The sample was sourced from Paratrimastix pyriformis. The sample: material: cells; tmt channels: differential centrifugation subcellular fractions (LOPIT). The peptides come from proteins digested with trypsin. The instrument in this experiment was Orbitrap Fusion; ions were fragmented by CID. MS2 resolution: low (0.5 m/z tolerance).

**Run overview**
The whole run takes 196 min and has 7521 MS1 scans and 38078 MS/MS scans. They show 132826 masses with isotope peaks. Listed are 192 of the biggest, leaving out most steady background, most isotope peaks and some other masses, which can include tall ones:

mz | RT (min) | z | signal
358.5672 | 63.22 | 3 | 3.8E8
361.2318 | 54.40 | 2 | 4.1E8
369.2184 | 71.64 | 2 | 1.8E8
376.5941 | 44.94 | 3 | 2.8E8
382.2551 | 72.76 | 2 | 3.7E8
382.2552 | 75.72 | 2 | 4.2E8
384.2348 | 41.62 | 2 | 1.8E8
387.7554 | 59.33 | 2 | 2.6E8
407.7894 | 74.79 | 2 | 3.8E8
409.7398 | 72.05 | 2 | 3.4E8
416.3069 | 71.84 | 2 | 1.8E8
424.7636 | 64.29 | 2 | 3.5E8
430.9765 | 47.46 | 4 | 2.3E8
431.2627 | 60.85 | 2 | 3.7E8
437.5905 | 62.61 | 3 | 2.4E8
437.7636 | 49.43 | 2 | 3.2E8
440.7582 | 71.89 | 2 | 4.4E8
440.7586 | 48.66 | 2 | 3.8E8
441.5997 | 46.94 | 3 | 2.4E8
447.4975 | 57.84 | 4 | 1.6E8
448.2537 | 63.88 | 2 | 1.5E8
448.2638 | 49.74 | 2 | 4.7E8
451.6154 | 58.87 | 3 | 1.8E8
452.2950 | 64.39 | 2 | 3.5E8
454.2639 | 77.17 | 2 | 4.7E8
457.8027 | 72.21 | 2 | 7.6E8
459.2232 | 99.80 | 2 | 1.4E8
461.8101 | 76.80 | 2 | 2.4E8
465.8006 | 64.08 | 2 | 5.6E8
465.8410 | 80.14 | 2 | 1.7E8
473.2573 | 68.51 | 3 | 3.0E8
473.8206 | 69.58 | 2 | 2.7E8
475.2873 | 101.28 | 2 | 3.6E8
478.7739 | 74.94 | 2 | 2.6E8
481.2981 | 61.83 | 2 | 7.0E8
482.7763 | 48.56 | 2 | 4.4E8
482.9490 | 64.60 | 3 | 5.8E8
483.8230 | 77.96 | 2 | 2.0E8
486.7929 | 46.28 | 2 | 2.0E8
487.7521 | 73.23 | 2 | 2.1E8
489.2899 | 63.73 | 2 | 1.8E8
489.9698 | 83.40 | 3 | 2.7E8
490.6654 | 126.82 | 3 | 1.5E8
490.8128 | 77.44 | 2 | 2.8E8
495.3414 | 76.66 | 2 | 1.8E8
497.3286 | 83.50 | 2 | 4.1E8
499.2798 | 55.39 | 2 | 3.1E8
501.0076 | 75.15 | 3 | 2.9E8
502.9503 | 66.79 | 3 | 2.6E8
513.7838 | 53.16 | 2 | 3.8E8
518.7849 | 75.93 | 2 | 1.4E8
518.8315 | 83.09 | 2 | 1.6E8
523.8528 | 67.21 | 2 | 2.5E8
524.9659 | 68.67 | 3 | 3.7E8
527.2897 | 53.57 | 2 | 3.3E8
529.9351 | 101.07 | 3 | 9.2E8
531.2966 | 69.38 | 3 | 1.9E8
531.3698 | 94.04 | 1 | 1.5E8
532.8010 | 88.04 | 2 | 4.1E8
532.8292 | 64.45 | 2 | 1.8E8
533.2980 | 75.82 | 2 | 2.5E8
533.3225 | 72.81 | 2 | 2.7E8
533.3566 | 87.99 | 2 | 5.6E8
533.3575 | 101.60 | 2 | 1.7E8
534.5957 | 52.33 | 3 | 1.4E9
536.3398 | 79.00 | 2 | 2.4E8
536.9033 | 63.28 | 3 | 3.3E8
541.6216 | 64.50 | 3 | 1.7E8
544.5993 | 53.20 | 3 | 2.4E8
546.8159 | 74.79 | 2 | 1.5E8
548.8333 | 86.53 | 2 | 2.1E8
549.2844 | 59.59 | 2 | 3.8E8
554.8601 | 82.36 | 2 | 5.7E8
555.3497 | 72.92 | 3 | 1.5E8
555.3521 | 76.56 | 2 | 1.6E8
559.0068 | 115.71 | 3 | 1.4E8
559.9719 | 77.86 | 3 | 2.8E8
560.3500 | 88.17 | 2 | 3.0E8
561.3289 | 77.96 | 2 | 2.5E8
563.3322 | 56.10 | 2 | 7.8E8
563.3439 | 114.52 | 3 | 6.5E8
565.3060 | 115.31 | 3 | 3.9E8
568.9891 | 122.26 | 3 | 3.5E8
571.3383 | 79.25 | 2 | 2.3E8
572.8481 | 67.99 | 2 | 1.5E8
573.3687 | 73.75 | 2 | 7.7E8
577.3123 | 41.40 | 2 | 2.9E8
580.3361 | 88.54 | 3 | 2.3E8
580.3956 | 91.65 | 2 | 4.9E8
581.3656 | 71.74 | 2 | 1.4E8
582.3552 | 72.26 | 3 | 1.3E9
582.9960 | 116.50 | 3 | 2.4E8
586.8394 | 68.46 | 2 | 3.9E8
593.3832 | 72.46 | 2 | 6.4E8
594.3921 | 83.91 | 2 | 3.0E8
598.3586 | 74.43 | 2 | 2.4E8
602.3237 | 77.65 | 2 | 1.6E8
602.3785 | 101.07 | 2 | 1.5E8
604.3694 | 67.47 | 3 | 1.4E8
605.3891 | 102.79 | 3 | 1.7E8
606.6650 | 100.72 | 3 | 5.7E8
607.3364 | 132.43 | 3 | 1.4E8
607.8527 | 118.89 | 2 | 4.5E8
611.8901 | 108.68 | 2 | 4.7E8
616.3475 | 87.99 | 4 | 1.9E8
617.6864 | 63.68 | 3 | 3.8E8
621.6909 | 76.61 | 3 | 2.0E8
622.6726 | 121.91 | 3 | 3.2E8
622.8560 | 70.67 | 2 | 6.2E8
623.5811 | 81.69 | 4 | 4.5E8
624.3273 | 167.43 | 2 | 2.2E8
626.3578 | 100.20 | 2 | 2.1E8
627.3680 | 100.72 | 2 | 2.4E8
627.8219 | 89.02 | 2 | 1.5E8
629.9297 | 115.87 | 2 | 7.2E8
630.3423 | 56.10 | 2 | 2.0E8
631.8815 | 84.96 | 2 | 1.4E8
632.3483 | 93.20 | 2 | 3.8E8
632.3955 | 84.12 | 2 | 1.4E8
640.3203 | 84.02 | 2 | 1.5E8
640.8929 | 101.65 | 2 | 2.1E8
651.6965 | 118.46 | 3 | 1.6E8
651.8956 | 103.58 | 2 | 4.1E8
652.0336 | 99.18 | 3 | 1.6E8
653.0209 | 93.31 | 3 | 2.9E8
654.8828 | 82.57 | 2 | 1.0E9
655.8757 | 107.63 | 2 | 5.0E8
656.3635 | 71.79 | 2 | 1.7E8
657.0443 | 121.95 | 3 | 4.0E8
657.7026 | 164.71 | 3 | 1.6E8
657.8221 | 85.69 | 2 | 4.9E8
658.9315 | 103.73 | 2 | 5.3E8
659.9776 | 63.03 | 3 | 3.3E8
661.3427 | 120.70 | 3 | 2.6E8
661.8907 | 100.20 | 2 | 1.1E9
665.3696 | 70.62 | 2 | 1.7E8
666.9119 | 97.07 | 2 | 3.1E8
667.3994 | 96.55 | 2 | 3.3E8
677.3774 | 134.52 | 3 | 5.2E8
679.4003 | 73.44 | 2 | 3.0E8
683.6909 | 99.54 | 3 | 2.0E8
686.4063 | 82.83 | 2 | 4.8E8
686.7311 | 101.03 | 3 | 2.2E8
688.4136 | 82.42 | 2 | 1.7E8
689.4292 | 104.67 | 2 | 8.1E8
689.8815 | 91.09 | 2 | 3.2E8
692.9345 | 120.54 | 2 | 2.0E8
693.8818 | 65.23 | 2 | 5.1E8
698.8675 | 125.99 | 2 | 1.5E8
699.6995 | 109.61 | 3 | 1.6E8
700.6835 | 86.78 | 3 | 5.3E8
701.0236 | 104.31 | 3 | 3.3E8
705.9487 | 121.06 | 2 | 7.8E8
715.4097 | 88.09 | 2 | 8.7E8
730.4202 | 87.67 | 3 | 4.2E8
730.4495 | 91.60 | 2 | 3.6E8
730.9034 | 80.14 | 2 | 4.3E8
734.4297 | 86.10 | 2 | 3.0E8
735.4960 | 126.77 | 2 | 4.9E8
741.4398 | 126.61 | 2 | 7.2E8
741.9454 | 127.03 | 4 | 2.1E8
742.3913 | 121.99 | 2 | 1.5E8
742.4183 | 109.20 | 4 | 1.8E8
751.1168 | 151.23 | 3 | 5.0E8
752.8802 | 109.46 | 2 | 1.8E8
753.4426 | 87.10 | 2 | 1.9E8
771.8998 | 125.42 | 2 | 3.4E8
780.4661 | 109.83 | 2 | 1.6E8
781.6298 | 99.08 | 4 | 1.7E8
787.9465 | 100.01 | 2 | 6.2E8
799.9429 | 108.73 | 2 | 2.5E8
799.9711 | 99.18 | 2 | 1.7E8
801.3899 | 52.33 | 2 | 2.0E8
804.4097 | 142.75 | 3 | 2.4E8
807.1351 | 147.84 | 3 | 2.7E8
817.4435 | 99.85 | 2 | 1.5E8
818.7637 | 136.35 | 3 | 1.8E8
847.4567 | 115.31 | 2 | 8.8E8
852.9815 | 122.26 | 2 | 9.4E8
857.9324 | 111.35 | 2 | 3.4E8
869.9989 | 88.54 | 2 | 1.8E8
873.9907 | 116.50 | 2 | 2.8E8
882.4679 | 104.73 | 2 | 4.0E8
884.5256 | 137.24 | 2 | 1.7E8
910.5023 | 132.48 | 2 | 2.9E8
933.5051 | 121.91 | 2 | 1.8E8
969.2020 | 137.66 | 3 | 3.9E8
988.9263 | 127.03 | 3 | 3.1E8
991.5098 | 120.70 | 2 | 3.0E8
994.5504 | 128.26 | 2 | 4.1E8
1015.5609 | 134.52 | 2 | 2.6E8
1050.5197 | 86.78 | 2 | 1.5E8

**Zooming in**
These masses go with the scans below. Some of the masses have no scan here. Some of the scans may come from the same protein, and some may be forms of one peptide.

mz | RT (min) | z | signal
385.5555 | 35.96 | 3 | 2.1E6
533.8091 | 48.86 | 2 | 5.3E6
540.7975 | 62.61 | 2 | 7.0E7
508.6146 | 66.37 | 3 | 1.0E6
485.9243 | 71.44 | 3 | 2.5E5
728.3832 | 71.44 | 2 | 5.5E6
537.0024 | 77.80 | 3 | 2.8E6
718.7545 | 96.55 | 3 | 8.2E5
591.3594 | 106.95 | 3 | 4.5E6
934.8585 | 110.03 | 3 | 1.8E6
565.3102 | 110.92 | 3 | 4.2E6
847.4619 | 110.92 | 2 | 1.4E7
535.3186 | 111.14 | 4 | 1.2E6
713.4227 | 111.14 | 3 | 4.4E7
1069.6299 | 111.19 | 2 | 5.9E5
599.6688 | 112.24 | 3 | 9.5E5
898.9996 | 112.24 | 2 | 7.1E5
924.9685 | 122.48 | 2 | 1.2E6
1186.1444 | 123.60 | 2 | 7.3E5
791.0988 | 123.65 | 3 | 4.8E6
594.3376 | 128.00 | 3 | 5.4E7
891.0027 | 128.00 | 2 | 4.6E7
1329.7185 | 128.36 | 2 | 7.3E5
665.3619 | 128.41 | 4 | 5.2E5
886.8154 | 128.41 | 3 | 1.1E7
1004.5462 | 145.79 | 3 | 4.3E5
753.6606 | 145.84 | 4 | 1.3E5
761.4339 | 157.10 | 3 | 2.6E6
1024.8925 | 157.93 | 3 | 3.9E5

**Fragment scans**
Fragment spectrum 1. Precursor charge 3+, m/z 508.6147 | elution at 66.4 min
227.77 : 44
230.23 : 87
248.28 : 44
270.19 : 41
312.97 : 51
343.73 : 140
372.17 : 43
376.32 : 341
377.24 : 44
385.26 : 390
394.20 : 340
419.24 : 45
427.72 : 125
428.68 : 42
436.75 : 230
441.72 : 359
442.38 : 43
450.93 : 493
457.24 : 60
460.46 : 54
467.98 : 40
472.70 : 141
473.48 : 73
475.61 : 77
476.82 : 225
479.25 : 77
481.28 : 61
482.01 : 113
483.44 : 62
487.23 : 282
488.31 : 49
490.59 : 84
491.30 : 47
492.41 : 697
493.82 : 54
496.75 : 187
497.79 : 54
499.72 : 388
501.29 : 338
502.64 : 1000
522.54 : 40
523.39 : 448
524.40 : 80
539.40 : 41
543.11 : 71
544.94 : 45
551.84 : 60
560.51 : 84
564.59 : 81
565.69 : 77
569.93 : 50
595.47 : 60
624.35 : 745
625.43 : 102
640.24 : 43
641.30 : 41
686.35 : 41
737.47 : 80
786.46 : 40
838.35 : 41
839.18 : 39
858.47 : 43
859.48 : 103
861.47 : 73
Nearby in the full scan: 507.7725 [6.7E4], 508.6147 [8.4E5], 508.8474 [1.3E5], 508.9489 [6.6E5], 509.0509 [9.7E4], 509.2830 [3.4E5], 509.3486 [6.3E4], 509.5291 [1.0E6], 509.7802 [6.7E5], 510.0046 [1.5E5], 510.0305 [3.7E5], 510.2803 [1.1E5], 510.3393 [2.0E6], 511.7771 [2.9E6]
Putative peptide: [+229.1629]-DHGM[+15.9949]TLTFK[+229.1629]
ID confidence: 99%
Labelled peaks:
- precursor-H2O³⁺, 502.64
- y3, 624.35
- b7-H2O²⁺, 492.41
- b6²⁺, 450.93
- y2, 523.39
- b5-H2O²⁺, 385.26
- b6-H2O²⁺, 441.72
- y1, 376.32
- b5²⁺ or y8³⁺, 394.20
- b7²⁺, 501.29
- b4²⁺, 343.73
- b2, 482.01
- y3+i, 625.43
- y2+i, 524.40
- y4, 737.47
- y1+i, 377.24
- b4, 686.35
- b3, 539.40

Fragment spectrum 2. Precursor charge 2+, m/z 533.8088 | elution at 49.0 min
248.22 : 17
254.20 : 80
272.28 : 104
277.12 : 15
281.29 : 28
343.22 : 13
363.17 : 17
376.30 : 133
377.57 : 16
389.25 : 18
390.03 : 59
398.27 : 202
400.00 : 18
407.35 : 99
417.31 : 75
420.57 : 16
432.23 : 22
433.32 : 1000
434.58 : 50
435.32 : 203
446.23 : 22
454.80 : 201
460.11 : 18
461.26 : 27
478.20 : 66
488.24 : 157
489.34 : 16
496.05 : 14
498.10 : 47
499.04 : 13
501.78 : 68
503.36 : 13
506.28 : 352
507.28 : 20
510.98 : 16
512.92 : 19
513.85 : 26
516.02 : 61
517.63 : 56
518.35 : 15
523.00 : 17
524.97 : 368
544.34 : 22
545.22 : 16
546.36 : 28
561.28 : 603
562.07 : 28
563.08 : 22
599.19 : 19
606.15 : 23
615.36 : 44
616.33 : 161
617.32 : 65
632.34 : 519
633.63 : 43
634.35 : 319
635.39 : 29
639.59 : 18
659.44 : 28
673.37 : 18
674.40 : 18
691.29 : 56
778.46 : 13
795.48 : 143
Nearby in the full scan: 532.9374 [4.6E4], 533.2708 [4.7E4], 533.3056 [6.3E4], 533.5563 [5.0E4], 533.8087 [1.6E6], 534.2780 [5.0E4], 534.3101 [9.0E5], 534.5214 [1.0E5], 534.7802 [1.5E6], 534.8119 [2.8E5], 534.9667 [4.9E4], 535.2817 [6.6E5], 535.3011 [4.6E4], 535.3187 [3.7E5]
Putative peptide: ASLYAQGK[+229.1629]
ID confidence: 99%
Labelled peaks:
- y2, 433.32
- y3, 561.28
- y4, 632.34
- precursor-H2O²⁺, 524.97
- b5, 506.28
- b6, 634.35
- b4, 435.32
- y5²⁺, 398.27
- y6²⁺, 454.80
- b6-H2O, 616.33
- b5-H2O, 488.24
- y5, 795.48
- y1, 376.30
- b3, 272.28
- a4, 407.35
- b3-H2O, 254.20
- b4-H2O, 417.31
- b7, 691.29
- y4-NH3, 615.36
- b6+i, 635.39
- y3-NH3, 544.34
- b5+i, 507.28
- b5-H2O+i, 489.34

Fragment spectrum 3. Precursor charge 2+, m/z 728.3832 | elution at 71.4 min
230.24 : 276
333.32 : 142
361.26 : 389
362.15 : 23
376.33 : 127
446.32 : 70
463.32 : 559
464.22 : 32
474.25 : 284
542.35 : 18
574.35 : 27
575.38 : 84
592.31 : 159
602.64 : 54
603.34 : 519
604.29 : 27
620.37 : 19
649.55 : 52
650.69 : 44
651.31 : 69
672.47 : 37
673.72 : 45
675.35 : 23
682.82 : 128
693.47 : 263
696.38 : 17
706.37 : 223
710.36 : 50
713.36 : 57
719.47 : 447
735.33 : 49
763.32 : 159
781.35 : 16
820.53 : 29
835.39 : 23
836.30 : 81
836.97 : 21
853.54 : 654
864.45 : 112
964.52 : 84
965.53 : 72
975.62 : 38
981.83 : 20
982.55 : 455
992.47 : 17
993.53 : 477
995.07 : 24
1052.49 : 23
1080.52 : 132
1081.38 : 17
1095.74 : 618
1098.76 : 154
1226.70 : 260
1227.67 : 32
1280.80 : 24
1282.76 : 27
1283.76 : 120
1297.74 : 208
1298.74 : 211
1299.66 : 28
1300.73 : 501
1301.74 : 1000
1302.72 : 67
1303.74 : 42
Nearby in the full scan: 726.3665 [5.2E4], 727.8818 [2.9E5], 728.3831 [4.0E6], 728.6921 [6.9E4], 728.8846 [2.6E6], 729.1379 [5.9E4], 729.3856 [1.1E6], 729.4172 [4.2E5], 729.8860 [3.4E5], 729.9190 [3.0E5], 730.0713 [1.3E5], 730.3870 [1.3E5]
Putative peptide: [+229.1629]-MLEC[+57.0215]TESK[+229.1629]
ID confidence: 99%
Labelled peaks:
- y5, 853.54
- y7, 1095.74
- y2, 463.32
- b3, 603.34
- b6, 993.53
- y6, 982.55
- precursor-H2O²⁺, 719.47
- b1, 361.26
- b2, 474.25
- y4, 693.47
- b4, 763.32
- y3, 592.31
- a1, 333.32
- b7, 1080.52
- y1, 376.33
- b5, 864.45
- a3 or y3-NH3, 575.38
- y6-H2O, 964.52
- a4, 735.33
- b6-H2O, 975.62
- y2+i, 464.22
- y3-H2O, 574.35
- b3+i, 604.29
- y5-H2O, 835.39
- a7, 1052.49
- b1+i, 362.15
- y4-H2O, 675.35
- b7+i, 1081.38

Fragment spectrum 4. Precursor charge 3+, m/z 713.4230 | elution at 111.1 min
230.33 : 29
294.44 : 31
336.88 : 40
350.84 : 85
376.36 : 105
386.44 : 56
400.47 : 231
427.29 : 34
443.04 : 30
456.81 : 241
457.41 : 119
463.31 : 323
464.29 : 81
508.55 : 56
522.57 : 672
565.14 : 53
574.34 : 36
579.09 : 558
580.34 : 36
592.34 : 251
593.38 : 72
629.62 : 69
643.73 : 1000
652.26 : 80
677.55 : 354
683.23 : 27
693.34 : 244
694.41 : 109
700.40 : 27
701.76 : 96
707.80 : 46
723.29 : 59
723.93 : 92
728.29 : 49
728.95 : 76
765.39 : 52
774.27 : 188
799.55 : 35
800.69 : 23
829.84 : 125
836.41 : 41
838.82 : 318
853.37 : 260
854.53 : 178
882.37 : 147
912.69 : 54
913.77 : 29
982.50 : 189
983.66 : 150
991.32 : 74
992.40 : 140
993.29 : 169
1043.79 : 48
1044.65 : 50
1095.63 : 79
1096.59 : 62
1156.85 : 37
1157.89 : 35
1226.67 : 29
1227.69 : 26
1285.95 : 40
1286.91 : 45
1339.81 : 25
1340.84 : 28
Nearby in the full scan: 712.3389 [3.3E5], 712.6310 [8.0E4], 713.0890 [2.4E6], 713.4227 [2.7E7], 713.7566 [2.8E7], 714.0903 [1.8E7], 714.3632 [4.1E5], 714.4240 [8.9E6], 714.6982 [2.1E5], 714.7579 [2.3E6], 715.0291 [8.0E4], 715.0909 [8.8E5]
Relative to scan 3, the neutral mass is about 682.50 Da heavier. Recurring here: that scan's y1, y2, y3, y4, y5, y6 and y7. Moved by the same mass: scan 3's b1 to 1043.79 (b5 here), b2 to 1156.85 (b6 here), b3 to 1285.95 (b7 here).
Putative peptide: [+229.1629]-K[+229.1629]IVLMLEC[+57.0215]TESK[+229.1629]
ID confidence: 99%
Labelled peaks:
- b7²⁺, 643.73
- b5²⁺, 522.57
- b6²⁺, 579.09
- y2, 463.31
- b10²⁺, 838.82
- y5, 853.37
- y3, 592.34
- y4, 693.34
- b4²⁺, 456.81
- b3²⁺, 400.47
- y6, 982.50
- b9²⁺, 774.27
- y5+i, 854.53
- y6+i, 983.66
- b11²⁺, 882.37
- y4+i, 694.41
- y1, 376.36
- b8²⁺, 723.93
- b2²⁺, 350.84
- y2+i, 464.29
- y7, 1095.63
- y3+i, 593.38
- y7+i, 1096.59
- b4, 912.69
- b5, 1043.79
- y5-NH3, 836.41
- b7, 1285.95
- b6, 1156.85
- y3-H2O, 574.34
- b3, 799.55
- y5²⁺, 427.29
- b4+i, 913.77
- y8, 1226.67
- b2, 700.40
- y8+i, 1227.69
- y9, 1339.81
- b3+i, 800.69

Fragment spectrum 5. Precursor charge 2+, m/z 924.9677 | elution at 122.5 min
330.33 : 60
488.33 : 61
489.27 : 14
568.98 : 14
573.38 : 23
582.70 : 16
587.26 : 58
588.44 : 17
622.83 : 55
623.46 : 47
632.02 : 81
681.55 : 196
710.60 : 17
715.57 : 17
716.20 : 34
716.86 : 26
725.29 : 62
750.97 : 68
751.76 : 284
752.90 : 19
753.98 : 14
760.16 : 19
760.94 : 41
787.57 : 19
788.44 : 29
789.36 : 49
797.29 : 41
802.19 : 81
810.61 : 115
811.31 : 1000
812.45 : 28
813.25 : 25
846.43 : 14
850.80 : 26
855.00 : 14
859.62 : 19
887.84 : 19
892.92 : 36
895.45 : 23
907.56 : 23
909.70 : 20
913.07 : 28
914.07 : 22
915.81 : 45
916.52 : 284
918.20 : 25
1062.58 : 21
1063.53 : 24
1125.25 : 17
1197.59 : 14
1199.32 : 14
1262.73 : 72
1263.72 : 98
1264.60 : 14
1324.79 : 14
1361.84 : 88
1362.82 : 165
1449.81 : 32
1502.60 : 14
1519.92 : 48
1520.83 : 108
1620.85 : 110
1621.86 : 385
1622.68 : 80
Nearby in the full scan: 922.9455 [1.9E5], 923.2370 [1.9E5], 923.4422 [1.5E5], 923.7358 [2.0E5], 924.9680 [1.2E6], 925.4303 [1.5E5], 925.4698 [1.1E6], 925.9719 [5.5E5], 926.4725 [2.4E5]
Putative peptide: [+229.1629]-VDESADSETVVSATPL
ID confidence: 99%
Labelled peaks:
- b14, 1620.85
- y15, 1520.83
- b11, 1361.84
- b10, 1262.73
- y5, 488.33
- y3, 330.33
- y6, 587.26
- b13, 1519.92
- b3, 573.38
- b8, 1062.58
- y6+i, 588.44
- y5+i, 489.27

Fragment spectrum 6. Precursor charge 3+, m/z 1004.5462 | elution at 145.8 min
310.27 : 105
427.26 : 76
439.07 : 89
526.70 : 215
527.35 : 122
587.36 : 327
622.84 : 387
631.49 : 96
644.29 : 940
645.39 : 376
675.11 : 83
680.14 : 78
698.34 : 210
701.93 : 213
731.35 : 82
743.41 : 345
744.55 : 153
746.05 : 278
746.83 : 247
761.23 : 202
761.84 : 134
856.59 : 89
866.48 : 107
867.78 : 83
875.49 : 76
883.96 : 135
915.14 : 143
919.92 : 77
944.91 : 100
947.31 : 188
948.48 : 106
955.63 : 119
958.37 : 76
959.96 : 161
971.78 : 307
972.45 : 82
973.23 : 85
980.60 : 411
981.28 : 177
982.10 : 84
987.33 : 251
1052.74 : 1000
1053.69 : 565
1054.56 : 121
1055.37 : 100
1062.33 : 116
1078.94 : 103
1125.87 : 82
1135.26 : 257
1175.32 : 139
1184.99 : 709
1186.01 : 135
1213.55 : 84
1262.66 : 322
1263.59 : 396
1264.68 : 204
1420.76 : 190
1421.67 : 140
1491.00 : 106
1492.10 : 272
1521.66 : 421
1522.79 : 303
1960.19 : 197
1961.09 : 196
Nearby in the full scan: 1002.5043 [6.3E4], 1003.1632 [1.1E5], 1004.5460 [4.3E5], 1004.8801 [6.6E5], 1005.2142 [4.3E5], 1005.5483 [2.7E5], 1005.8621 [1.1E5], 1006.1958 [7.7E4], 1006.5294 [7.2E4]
Putative peptide: [+229.1629]-DESADSETVVSATPLDIPVIVGPNK[+229.1629]
ID confidence: 90%
Labelled peaks:
- y8, 1052.74
- y4, 644.29
- b21²⁺, 1184.99
- y8+i, 1053.69
- b13, 1521.66
- b17²⁺, 980.60
- y4+i, 645.39
- y5, 743.41
- y3, 587.36
- b10, 1262.66
- b17-H2O²⁺, 971.78
- b13+i, 1522.79
- y12²⁺, 746.05
- b20²⁺, 1135.26
- b12-H2O²⁺, 701.93
- b13²⁺, 761.23
- b17, 1960.19
- b17+i, 1961.09
- b12, 1420.76
- y5+i, 744.55
- b16-H2O²⁺, 915.14
- b12+i, 1421.67
- y7, 955.63
- b15²⁺ or y15-H2O²⁺, 866.48
- y12, 1491.00
- b19²⁺, 1078.94
- y6, 856.59
- b22²⁺, 1213.55
- y15²⁺, 875.49

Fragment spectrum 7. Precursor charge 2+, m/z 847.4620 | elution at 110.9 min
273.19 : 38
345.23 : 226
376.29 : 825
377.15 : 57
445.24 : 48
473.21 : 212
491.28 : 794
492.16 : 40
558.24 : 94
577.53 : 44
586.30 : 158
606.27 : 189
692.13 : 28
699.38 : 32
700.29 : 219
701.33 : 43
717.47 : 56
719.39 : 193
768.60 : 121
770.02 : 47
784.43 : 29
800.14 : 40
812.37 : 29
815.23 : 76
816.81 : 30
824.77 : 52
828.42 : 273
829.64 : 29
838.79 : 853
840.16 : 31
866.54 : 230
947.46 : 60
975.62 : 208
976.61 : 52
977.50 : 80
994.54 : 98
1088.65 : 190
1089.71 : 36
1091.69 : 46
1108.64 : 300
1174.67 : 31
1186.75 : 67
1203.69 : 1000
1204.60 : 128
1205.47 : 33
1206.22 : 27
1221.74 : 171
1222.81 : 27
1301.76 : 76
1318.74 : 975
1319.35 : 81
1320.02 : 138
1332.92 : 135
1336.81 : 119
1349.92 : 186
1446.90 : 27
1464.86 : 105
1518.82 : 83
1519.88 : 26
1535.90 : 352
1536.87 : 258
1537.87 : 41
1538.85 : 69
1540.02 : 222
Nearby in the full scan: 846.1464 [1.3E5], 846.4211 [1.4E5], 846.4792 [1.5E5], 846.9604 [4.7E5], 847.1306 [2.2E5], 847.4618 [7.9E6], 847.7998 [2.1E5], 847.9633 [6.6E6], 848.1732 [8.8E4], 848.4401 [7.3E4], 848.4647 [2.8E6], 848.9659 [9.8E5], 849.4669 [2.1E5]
Putative peptide: [+229.1629]-DQLNQFLDDK[+229.1629]
ID confidence: 99%
Labelled peaks:
- b8, 1203.69
- b9, 1318.74
- precursor-H2O²⁺, 838.79
- y1, 376.29
- y2, 491.28
- y7, 1108.64
- b5, 828.42
- y5, 866.54
- b1, 345.23
- b4, 700.29
- b2, 473.21
- b6, 975.62
- y4, 719.39
- b7, 1088.65
- y3, 606.27
- y9, 1349.92
- y8, 1221.74
- b3, 586.30
- b8+i, 1204.60
- y6, 994.54
- a3, 558.24
- y6-NH3, 977.50
- b9-NH3, 1301.76
- b8-NH3, 1186.75
- a6, 947.46
- y1+i, 377.15
- a2, 445.24
- y7-NH3, 1091.69
- b4+i, 701.33
- y2+i, 492.16
- b7+i, 1089.71
- y8+i, 1222.81

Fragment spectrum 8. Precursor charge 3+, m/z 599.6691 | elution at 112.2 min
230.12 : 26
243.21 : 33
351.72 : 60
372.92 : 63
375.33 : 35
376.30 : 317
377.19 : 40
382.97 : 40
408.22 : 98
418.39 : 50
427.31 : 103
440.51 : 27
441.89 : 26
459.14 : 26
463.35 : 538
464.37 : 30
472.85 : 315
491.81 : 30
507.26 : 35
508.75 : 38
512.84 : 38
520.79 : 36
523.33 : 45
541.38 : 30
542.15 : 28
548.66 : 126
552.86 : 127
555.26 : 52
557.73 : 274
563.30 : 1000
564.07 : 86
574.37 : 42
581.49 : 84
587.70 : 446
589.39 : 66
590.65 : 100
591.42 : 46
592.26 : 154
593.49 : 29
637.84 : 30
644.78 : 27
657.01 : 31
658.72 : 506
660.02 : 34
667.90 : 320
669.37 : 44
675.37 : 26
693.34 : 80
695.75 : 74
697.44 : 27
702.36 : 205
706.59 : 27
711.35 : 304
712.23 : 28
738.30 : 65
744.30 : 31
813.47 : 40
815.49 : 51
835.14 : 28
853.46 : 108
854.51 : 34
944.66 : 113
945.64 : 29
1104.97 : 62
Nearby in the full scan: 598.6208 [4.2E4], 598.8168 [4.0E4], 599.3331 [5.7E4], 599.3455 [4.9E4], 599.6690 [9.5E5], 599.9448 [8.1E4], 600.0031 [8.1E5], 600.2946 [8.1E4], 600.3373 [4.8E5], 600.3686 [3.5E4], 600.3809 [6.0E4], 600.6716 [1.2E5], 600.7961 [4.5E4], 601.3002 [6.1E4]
Compared with scan 3, the neutral mass is about 341.23 Da heavier. The peaks in common include scan 3's y1, y2, y3, y4 and y5. Moved by the same mass: that scan's b2 to 815.49 (b5 here), b3 to 944.66 (b6 here).
Putative peptide: [+229.1629]-IVLM[+15.9949]LEC[+57.0215]TESK[+229.1629]
ID confidence: 99%
Labelled peaks:
- y2, 463.35
- b9-H2O²⁺, 658.72
- b9²⁺, 667.90
- y1, 376.30
- b6²⁺, 472.85
- b10²⁺, 711.35
- b4 or b10-H2O²⁺, 702.36
- y3, 592.26
- b7²⁺, 552.86
- y7²⁺, 548.66
- b6, 944.66
- y5, 853.46
- y5²⁺, 427.31
- b5²⁺, 408.22
- y4, 693.34
- b5, 815.49
- y3-H2O, 574.37
- y1+i, 377.19
- y5+i, 854.51
- y2+i, 464.37
- y6²⁺, 491.81
- b6+i, 945.64
- y4-H2O, 675.37

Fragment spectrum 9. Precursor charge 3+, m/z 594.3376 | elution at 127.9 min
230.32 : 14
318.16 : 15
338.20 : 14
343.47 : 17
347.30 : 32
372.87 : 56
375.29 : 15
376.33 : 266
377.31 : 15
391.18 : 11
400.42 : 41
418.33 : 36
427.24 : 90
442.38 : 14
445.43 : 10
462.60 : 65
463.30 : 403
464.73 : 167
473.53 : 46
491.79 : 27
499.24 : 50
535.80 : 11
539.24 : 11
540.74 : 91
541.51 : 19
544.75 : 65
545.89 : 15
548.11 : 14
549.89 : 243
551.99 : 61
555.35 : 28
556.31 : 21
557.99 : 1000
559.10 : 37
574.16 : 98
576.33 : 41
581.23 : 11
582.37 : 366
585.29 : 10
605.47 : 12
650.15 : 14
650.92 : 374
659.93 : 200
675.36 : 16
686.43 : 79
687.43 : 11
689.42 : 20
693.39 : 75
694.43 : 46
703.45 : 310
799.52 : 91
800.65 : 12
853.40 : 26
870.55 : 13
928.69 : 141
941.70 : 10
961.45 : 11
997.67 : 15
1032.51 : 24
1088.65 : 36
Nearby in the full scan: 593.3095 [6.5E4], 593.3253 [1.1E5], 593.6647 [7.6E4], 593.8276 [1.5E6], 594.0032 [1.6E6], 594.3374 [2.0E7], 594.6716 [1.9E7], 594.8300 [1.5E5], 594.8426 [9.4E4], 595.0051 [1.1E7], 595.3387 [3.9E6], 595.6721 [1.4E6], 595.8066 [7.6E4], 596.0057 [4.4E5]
Against scan 8, this peptide measures about 15.99 Da lighter. Shared peaks include scan 8's y1, y2, y4, y5, y5²⁺ and y6²⁺. Shifted by that mass, divided by the ion's charge: scan 8's b5 to 799.52, b5²⁺ to 400.42, b6 to 928.69, b6²⁺ to 464.73, b7²⁺ to 544.75.
Putative peptide: [+229.1629]-IVLMLEC[+57.0215]TESK[+229.1629]
ID confidence: 99%
Labelled peaks:
- y2, 463.30
- b9-H2O²⁺, 650.92
- b10²⁺, 703.45
- y1, 376.33
- b9²⁺, 659.93
- b6²⁺, 464.73
- b6, 928.69
- b5, 799.52
- y5²⁺, 427.24
- b4, 686.43
- y4, 693.39
- b7²⁺, 544.75
- b5²⁺, 400.42
- y5-H2O²⁺, 418.33
- b7, 1088.65
- y4²⁺, 347.30
- b3, 555.35
- y6²⁺, 491.79
- y5, 853.40
- y1+i, 377.31
- b5+i, 800.65
- b4+i, 687.43

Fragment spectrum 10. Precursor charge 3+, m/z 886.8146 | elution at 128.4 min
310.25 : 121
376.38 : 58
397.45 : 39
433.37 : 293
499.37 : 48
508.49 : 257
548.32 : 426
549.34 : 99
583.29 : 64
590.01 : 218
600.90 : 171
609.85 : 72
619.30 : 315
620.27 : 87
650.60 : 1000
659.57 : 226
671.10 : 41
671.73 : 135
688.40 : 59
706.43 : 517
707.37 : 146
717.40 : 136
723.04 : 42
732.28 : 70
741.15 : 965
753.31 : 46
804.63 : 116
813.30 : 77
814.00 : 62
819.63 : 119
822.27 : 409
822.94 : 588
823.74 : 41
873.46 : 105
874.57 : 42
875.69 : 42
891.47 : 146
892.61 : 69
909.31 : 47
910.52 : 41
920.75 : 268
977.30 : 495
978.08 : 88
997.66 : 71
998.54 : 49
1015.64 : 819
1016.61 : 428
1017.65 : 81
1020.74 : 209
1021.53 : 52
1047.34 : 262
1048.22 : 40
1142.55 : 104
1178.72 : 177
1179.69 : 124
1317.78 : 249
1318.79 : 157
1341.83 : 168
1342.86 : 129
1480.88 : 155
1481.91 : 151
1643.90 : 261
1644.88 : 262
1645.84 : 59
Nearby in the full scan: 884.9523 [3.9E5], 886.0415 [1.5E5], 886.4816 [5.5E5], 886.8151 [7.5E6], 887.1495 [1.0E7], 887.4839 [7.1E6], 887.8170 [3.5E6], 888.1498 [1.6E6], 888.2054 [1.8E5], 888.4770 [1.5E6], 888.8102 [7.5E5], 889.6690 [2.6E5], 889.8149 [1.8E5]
Putative peptide: [+229.1629]-TVSSLSSPETVYYPVLSADGK[+229.1629]
ID confidence: 99%
Labelled peaks:
- b11-H2O²⁺, 650.60
- b12²⁺, 741.15
- y8, 1015.64
- y5, 706.43
- b16²⁺, 977.30
- y8+i, 1016.61
- y3, 548.32
- b13²⁺, 822.27
- y4, 619.30
- y2, 433.37
- b15²⁺, 920.75
- b18-H2O²⁺, 1047.34
- b13+i, 1644.88
- b13, 1643.90
- y8²⁺, 508.49
- b11, 1317.78
- b11²⁺, 659.57
- y9²⁺, 590.01
- b17²⁺, 1020.74
- y9, 1178.72
- b10-H2O²⁺, 600.90
- y10, 1341.83
- b11+i, 1318.79
- b12, 1480.88
- b12+i, 1481.91
- y5+i, 707.37
- b7, 891.47
- b5, 717.40
- y10²⁺, 671.73
- y10+i, 1342.86
- y9+i, 1179.69
- y4²⁺, 310.25
- y6, 819.63
- b6, 804.63
- b7-H2O, 873.46
- b20²⁺, 1142.55
- y3+i, 549.34
- y4+i, 620.27
- b10²⁺, 609.85
- y8-H2O, 997.66
- b7+i, 892.61
- y5-H2O, 688.40
- y1, 376.38
- y8-H2O+i, 998.54
- b3-H2O, 499.37
- b7-H2O+i, 874.57

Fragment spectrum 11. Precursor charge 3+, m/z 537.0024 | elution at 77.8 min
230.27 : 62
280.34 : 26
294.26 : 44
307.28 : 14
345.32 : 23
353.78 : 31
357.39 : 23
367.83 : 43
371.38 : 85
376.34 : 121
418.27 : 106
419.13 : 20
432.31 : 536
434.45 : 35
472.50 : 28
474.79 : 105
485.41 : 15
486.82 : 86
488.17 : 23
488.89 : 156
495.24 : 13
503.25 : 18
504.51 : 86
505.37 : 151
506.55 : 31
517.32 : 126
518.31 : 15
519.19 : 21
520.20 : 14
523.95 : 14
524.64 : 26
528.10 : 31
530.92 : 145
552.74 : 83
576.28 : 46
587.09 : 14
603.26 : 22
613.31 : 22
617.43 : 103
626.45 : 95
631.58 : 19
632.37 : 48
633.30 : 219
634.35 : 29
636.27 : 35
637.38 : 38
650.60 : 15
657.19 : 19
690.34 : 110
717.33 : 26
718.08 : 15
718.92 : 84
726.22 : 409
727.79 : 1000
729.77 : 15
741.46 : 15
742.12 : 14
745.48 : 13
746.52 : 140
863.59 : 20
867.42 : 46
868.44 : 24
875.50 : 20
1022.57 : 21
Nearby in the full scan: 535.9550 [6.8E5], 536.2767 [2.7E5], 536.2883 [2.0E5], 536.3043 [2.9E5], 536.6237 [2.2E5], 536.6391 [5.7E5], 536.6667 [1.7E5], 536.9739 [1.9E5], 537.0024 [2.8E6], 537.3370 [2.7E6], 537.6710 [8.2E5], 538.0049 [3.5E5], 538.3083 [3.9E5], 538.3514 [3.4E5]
Putative peptide: [+229.1629]-K[+229.1629]FELGAEK[+229.1629]
ID confidence: 99%
Labelled peaks:
- b3²⁺, 432.31
- y4, 633.30
- b4²⁺, 488.89
- y2, 505.37
- y5, 746.52
- b5²⁺, 517.32
- y1, 376.34
- b7²⁺, 617.43
- b6²⁺, 552.74
- y3, 576.28
- b1²⁺, 294.26
- b2²⁺, 367.83
- y2+i, 506.55
- y4+i, 634.35
- y7, 1022.57
- y6, 875.50
- b3, 863.59

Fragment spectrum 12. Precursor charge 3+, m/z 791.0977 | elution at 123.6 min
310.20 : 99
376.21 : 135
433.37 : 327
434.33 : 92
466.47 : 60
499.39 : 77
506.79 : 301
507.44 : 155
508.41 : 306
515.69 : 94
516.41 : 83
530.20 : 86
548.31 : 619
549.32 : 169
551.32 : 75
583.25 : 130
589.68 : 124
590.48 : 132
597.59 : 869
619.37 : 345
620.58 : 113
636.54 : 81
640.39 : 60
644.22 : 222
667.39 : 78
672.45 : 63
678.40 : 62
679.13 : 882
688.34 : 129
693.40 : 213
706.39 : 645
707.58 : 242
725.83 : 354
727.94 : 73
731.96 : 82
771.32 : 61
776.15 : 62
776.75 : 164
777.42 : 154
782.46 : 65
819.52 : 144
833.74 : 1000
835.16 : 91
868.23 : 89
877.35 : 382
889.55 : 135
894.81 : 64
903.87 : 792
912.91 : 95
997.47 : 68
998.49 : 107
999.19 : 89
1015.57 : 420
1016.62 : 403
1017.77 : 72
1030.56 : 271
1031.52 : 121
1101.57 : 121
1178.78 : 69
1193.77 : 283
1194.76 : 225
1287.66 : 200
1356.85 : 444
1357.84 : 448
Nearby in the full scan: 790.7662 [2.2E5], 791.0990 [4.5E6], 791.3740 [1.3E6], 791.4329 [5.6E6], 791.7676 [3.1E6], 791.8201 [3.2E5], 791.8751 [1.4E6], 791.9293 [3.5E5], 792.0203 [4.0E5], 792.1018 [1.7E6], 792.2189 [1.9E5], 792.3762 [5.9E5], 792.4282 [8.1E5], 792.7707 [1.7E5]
Relative to scan 10, the neutral mass is about 287.15 Da lighter. Recurring here: that scan's y4, y4²⁺, y5, y6, y8, y8²⁺, y9 and y9²⁺. Moved by the same mass, divided by the ion's charge: that scan's b11 to 1030.56 (b8 here), b12 to 1193.77 (b9 here), b12²⁺ to 597.59 (b9²⁺ here), b13²⁺ to 679.13 (b10²⁺ here), b16²⁺ to 833.74 (b13²⁺ here).
Putative peptide: [+229.1629]-SLSSPETVYYPVLSADGK[+229.1629]
ID confidence: 99%
Labelled peaks:
- b13²⁺, 833.74
- b10²⁺, 679.13
- b9²⁺, 597.59
- y5, 706.39
- y3, 548.31
- y8, 1015.57
- b14²⁺, 877.35
- y4, 619.37
- y2, 433.37
- y8²⁺, 508.41
- b9, 1193.77
- b8, 1030.56
- y5+i, 707.58
- b9+i, 1194.76
- y3+i, 549.32
- y6, 819.52
- y1, 376.21
- y5-H2O, 688.34
- y9²⁺, 589.68
- b8+i, 1031.52
- b17²⁺ or y8-NH3, 998.49
- y4²⁺, 310.20
- b15²⁺, 912.91
- y2+i, 434.33
- b14-H2O²⁺, 868.23
- b3-H2O, 499.39
- y9, 1178.78
- y12²⁺, 771.32

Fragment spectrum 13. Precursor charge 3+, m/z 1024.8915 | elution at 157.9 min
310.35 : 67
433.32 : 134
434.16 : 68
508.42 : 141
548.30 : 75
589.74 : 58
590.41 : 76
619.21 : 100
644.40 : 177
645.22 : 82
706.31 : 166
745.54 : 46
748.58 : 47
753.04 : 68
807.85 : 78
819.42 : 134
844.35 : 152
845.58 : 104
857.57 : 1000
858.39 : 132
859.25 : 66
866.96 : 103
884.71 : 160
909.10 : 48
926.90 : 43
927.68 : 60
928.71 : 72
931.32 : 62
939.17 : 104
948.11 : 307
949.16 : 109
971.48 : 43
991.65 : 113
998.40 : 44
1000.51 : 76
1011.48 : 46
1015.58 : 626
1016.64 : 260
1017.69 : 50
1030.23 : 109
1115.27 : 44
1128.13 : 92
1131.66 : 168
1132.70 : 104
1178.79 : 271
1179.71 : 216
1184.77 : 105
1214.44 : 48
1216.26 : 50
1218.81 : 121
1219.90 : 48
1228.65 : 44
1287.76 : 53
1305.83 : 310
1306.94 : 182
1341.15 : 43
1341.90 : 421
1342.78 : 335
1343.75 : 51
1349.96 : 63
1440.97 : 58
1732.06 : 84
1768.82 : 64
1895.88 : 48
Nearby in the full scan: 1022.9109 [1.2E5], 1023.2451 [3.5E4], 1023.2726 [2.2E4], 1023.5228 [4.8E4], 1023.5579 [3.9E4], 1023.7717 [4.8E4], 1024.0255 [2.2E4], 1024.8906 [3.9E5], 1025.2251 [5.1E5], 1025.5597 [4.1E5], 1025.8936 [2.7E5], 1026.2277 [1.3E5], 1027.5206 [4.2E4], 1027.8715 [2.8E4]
Against scan 10, this peptide measures about 414.23 Da heavier. Recurring here: scan 10's y4²⁺, y5, y6, y8, y8²⁺, y9, y9²⁺ and y10. Moved by the same mass, divided by the ion's charge: that scan's b5 to 1131.66 (b9 here), b7 to 1305.83 (b11 here), b11 to 1732.06 (b15 here), b11²⁺ to 866.96 (b15²⁺ here), b12²⁺ to 948.11 (b16²⁺ here).
Putative peptide: [+229.1629]-GFPLTVSSLSSPETVYYPVLSADGK[+229.1629]
ID confidence: 99%
Labelled peaks:
- b15-H2O²⁺, 857.57
- y8, 1015.58
- y10, 1341.90
- y10+i, 1342.78
- b11, 1305.83
- b16²⁺, 948.11
- y9, 1178.79
- y8+i, 1016.64
- y9+i, 1179.71
- b11+i, 1306.94
- b4, 644.40
- b9, 1131.66
- y5, 706.31
- y14²⁺, 884.71
- b6, 844.35
- y8²⁺, 508.42
- y2, 433.32
- y6, 819.42
- b10 or b21-H2O²⁺, 1218.81
- b9+i, 1132.70
- b16-H2O²⁺, 939.17
- b15²⁺, 866.96
- y4, 619.21
- b15, 1732.06
- b4+i, 645.22
- b14-H2O²⁺, 807.85
- b8-H2O, 1000.51
- y3, 548.30
- y4²⁺, 310.35
- y9²⁺, 589.74
- y11, 1440.97
- b11-H2O, 1287.76
- b5, 745.54
- y19²⁺, 1115.27
- y16²⁺, 971.48

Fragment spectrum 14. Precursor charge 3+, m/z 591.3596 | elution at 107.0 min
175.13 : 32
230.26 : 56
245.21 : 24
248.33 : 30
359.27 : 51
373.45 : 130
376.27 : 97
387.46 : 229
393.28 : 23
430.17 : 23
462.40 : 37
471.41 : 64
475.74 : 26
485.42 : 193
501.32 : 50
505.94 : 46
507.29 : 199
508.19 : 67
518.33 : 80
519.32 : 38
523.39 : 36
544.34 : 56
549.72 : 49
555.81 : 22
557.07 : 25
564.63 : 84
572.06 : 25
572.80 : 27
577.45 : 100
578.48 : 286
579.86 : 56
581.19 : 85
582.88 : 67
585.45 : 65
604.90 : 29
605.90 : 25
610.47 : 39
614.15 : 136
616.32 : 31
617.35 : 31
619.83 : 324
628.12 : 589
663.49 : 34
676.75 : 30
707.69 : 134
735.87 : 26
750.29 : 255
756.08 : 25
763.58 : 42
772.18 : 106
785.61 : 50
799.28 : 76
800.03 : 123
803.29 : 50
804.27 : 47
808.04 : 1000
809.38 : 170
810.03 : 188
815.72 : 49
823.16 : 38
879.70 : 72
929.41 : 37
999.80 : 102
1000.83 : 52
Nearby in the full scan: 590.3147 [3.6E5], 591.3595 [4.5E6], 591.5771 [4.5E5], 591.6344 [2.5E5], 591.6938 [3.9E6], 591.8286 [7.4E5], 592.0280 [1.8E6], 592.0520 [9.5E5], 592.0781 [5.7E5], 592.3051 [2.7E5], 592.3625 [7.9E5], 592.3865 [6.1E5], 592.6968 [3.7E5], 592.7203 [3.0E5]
Putative peptide: [+229.1629]-EGK[+229.1629]PVWVPFVR
ID confidence: 99%
Labelled peaks:
- b7²⁺, 628.12
- b6²⁺, 578.48
- b9²⁺, 750.29
- b3²⁺, 387.46
- b5²⁺, 485.42
- y10²⁺, 707.69
- y8, 999.80
- y4, 518.33
- y8+i, 1000.83
- b1, 359.27
- y4-NH3, 501.32
- y1, 175.13

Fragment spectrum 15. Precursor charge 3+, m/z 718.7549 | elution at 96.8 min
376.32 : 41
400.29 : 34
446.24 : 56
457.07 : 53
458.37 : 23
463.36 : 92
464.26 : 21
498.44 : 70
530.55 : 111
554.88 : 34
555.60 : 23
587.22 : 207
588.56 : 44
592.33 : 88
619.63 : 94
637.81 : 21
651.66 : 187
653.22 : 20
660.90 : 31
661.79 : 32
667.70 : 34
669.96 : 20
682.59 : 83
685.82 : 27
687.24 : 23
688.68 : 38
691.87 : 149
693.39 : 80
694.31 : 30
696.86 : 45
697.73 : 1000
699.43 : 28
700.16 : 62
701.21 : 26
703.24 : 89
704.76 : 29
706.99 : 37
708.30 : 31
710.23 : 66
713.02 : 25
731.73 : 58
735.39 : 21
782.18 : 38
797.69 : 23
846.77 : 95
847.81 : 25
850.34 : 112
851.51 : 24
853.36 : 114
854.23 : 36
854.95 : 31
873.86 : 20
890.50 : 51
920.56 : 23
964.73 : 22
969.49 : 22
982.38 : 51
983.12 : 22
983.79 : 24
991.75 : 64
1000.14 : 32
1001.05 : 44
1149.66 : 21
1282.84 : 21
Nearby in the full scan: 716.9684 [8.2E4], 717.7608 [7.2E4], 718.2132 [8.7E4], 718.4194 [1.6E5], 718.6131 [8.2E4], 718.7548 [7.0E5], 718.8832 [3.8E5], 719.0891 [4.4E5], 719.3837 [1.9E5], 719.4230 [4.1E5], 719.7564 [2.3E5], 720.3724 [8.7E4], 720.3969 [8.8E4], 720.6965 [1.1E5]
Compared with scan 4, this peptide measures about 16.00 Da heavier. The peaks in common include that scan's y1, y2, y3, y4, y5 and y6. Moved by the same mass, divided by the ion's charge: that scan's b5²⁺ to 530.55, b7²⁺ to 651.66, b10²⁺ to 846.77.
Putative peptide: [+229.1629]-K[+229.1629]IVLM[+15.9949]LEC[+57.0215]TESK[+229.1629]
ID confidence: 99%
Labelled peaks:
- b1 or b6²⁺, 587.22
- b7²⁺, 651.66
- y5, 853.36
- b5²⁺, 530.55
- b10²⁺, 846.77
- y2, 463.36
- y3, 592.33
- b2-H2O, 682.59
- y4, 693.39
- y2-NH3, 446.24
- y6, 982.38
- y1, 376.32
- y5+i, 854.23
- y4+i, 694.31
- y2+i, 464.26

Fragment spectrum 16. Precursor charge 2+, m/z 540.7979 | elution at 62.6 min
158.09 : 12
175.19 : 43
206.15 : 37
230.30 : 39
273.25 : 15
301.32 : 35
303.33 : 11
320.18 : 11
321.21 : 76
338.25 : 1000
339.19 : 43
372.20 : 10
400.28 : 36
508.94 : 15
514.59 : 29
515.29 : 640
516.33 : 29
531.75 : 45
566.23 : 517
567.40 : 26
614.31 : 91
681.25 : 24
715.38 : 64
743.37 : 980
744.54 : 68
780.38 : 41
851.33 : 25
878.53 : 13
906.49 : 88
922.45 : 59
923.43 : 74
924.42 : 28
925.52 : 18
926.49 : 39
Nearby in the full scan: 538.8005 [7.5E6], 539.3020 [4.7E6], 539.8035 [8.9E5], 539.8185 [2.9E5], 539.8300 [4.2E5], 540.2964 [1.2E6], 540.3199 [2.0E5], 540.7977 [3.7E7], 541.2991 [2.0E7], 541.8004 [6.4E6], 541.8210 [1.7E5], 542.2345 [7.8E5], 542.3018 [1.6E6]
Putative peptide: [+229.1629]-AVDVEYR
ID confidence: 99%
Labelled peaks:
- y2, 338.25
- b5, 743.37
- b3, 515.29
- y4, 566.23
- b4, 614.31
- b6, 906.49
- y2-NH3, 321.21
- b5+i, 744.54
- a5, 715.38
- precursor-H2O²⁺, 531.75
- y1, 175.19
- y6, 780.38
- b2, 400.28
- b1, 301.32
- b3+i, 516.33
- y4+i, 567.40
- y5, 681.25
- a1, 273.25
- y2-H2O, 320.18

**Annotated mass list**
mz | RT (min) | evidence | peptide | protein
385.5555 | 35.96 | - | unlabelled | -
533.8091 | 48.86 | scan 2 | ASLYAQGK[+229.1629] | Ribosomal protein L36A (A0ABQ8UYG6)
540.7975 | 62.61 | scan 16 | [+229.1629]-AVDVEYR | Dolichyl-diphosphooligosaccharide--protein glycosyltransferase 48 kDa subunit (A0ABQ8UM99)
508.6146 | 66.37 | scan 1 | [+229.1629]-DHGM[+15.9949]TLTFK[+229.1629] | Dolichyl-diphosphooligosaccharide--protein glycosyltransferase 48 kDa subunit (A0ABQ8UM99)
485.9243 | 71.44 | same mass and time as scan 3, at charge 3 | [+229.1629]-MLEC[+57.0215]TESK[+229.1629] | Ribosomal protein L36A (A0ABQ8UYG6)
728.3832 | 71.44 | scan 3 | [+229.1629]-MLEC[+57.0215]TESK[+229.1629] | Ribosomal protein L36A (A0ABQ8UYG6)
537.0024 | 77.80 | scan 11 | [+229.1629]-K[+229.1629]FELGAEK[+229.1629] | Ribosomal protein L36A (A0ABQ8UYG6)
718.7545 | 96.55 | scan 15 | [+229.1629]-K[+229.1629]IVLM[+15.9949]LEC[+57.0215]TESK[+229.1629] | Ribosomal protein L36A (A0ABQ8UYG6)
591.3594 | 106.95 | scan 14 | [+229.1629]-EGK[+229.1629]PVWVPFVR | Dolichyl-diphosphooligosaccharide--protein glycosyltransferase 48 kDa subunit (A0ABQ8UM99)
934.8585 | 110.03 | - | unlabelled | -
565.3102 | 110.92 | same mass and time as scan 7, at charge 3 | [+229.1629]-DQLNQFLDDK[+229.1629] | Dolichyl-diphosphooligosaccharide--protein glycosyltransferase 48 kDa subunit (A0ABQ8UM99)
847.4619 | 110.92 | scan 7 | [+229.1629]-DQLNQFLDDK[+229.1629] | Dolichyl-diphosphooligosaccharide--protein glycosyltransferase 48 kDa subunit (A0ABQ8UM99)
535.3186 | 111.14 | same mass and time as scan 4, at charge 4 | [+229.1629]-K[+229.1629]IVLMLEC[+57.0215]TESK[+229.1629] | Ribosomal protein L36A (A0ABQ8UYG6)
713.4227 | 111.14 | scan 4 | [+229.1629]-K[+229.1629]IVLMLEC[+57.0215]TESK[+229.1629] | Ribosomal protein L36A (A0ABQ8UYG6)
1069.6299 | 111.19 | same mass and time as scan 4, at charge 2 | [+229.1629]-K[+229.1629]IVLMLEC[+57.0215]TESK[+229.1629] | Ribosomal protein L36A (A0ABQ8UYG6)
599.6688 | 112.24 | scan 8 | [+229.1629]-IVLM[+15.9949]LEC[+57.0215]TESK[+229.1629] | Ribosomal protein L36A (A0ABQ8UYG6)
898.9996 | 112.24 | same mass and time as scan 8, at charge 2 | [+229.1629]-IVLM[+15.9949]LEC[+57.0215]TESK[+229.1629] | Ribosomal protein L36A (A0ABQ8UYG6)
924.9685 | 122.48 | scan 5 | [+229.1629]-VDESADSETVVSATPL | Dolichyl-diphosphooligosaccharide--protein glycosyltransferase 48 kDa subunit (A0ABQ8UM99)
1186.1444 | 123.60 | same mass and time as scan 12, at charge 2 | [+229.1629]-SLSSPETVYYPVLSADGK[+229.1629] | Dolichyl-diphosphooligosaccharide--protein glycosyltransferase 48 kDa subunit (A0ABQ8UM99)
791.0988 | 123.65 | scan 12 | [+229.1629]-SLSSPETVYYPVLSADGK[+229.1629] | Dolichyl-diphosphooligosaccharide--protein glycosyltransferase 48 kDa subunit (A0ABQ8UM99)
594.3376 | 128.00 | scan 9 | [+229.1629]-IVLMLEC[+57.0215]TESK[+229.1629] | Ribosomal protein L36A (A0ABQ8UYG6)
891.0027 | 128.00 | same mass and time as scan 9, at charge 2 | [+229.1629]-IVLMLEC[+57.0215]TESK[+229.1629] | Ribosomal protein L36A (A0ABQ8UYG6)
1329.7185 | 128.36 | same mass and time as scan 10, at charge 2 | [+229.1629]-TVSSLSSPETVYYPVLSADGK[+229.1629] | Dolichyl-diphosphooligosaccharide--protein glycosyltransferase 48 kDa subunit (A0ABQ8UM99)
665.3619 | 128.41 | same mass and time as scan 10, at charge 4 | [+229.1629]-TVSSLSSPETVYYPVLSADGK[+229.1629] | Dolichyl-diphosphooligosaccharide--protein glycosyltransferase 48 kDa subunit (A0ABQ8UM99)
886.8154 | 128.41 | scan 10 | [+229.1629]-TVSSLSSPETVYYPVLSADGK[+229.1629] | Dolichyl-diphosphooligosaccharide--protein glycosyltransferase 48 kDa subunit (A0ABQ8UM99)
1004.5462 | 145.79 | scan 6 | [+229.1629]-DESADSETVVSATPLDIPVIVGPNK[+229.1629] | Dolichyl-diphosphooligosaccharide--protein glycosyltransferase 48 kDa subunit (A0ABQ8UM99)
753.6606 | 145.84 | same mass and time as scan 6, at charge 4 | [+229.1629]-DESADSETVVSATPLDIPVIVGPNK[+229.1629] | Dolichyl-diphosphooligosaccharide--protein glycosyltransferase 48 kDa subunit (A0ABQ8UM99)
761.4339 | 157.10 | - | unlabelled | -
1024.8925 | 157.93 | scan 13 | [+229.1629]-GFPLTVSSLSSPETVYYPVLSADGK[+229.1629] | Dolichyl-diphosphooligosaccharide--protein glycosyltransferase 48 kDa subunit (A0ABQ8UM99)

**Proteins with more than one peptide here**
- Scans 1, 5, 6, 7, 10, 12, 13, 14 and 16: 9 peptides of Dolichyl-diphosphooligosaccharide--protein glycosyltransferase 48 kDa subunit (PAPYR_4005, A0ABQ8UM99). These scans cover residues 55-63, 97-106, 130-155, 163-187, 241-247 and 296-306 of its 415 residues.
- Scans 2, 3, 4, 8, 9, 11 and 15: 5 peptides of Ribosomal protein L36A (PAPYR_417, A0ABQ8UYG6). These scans cover residues 152-159, 186-197 and 209-216 of its 227 residues.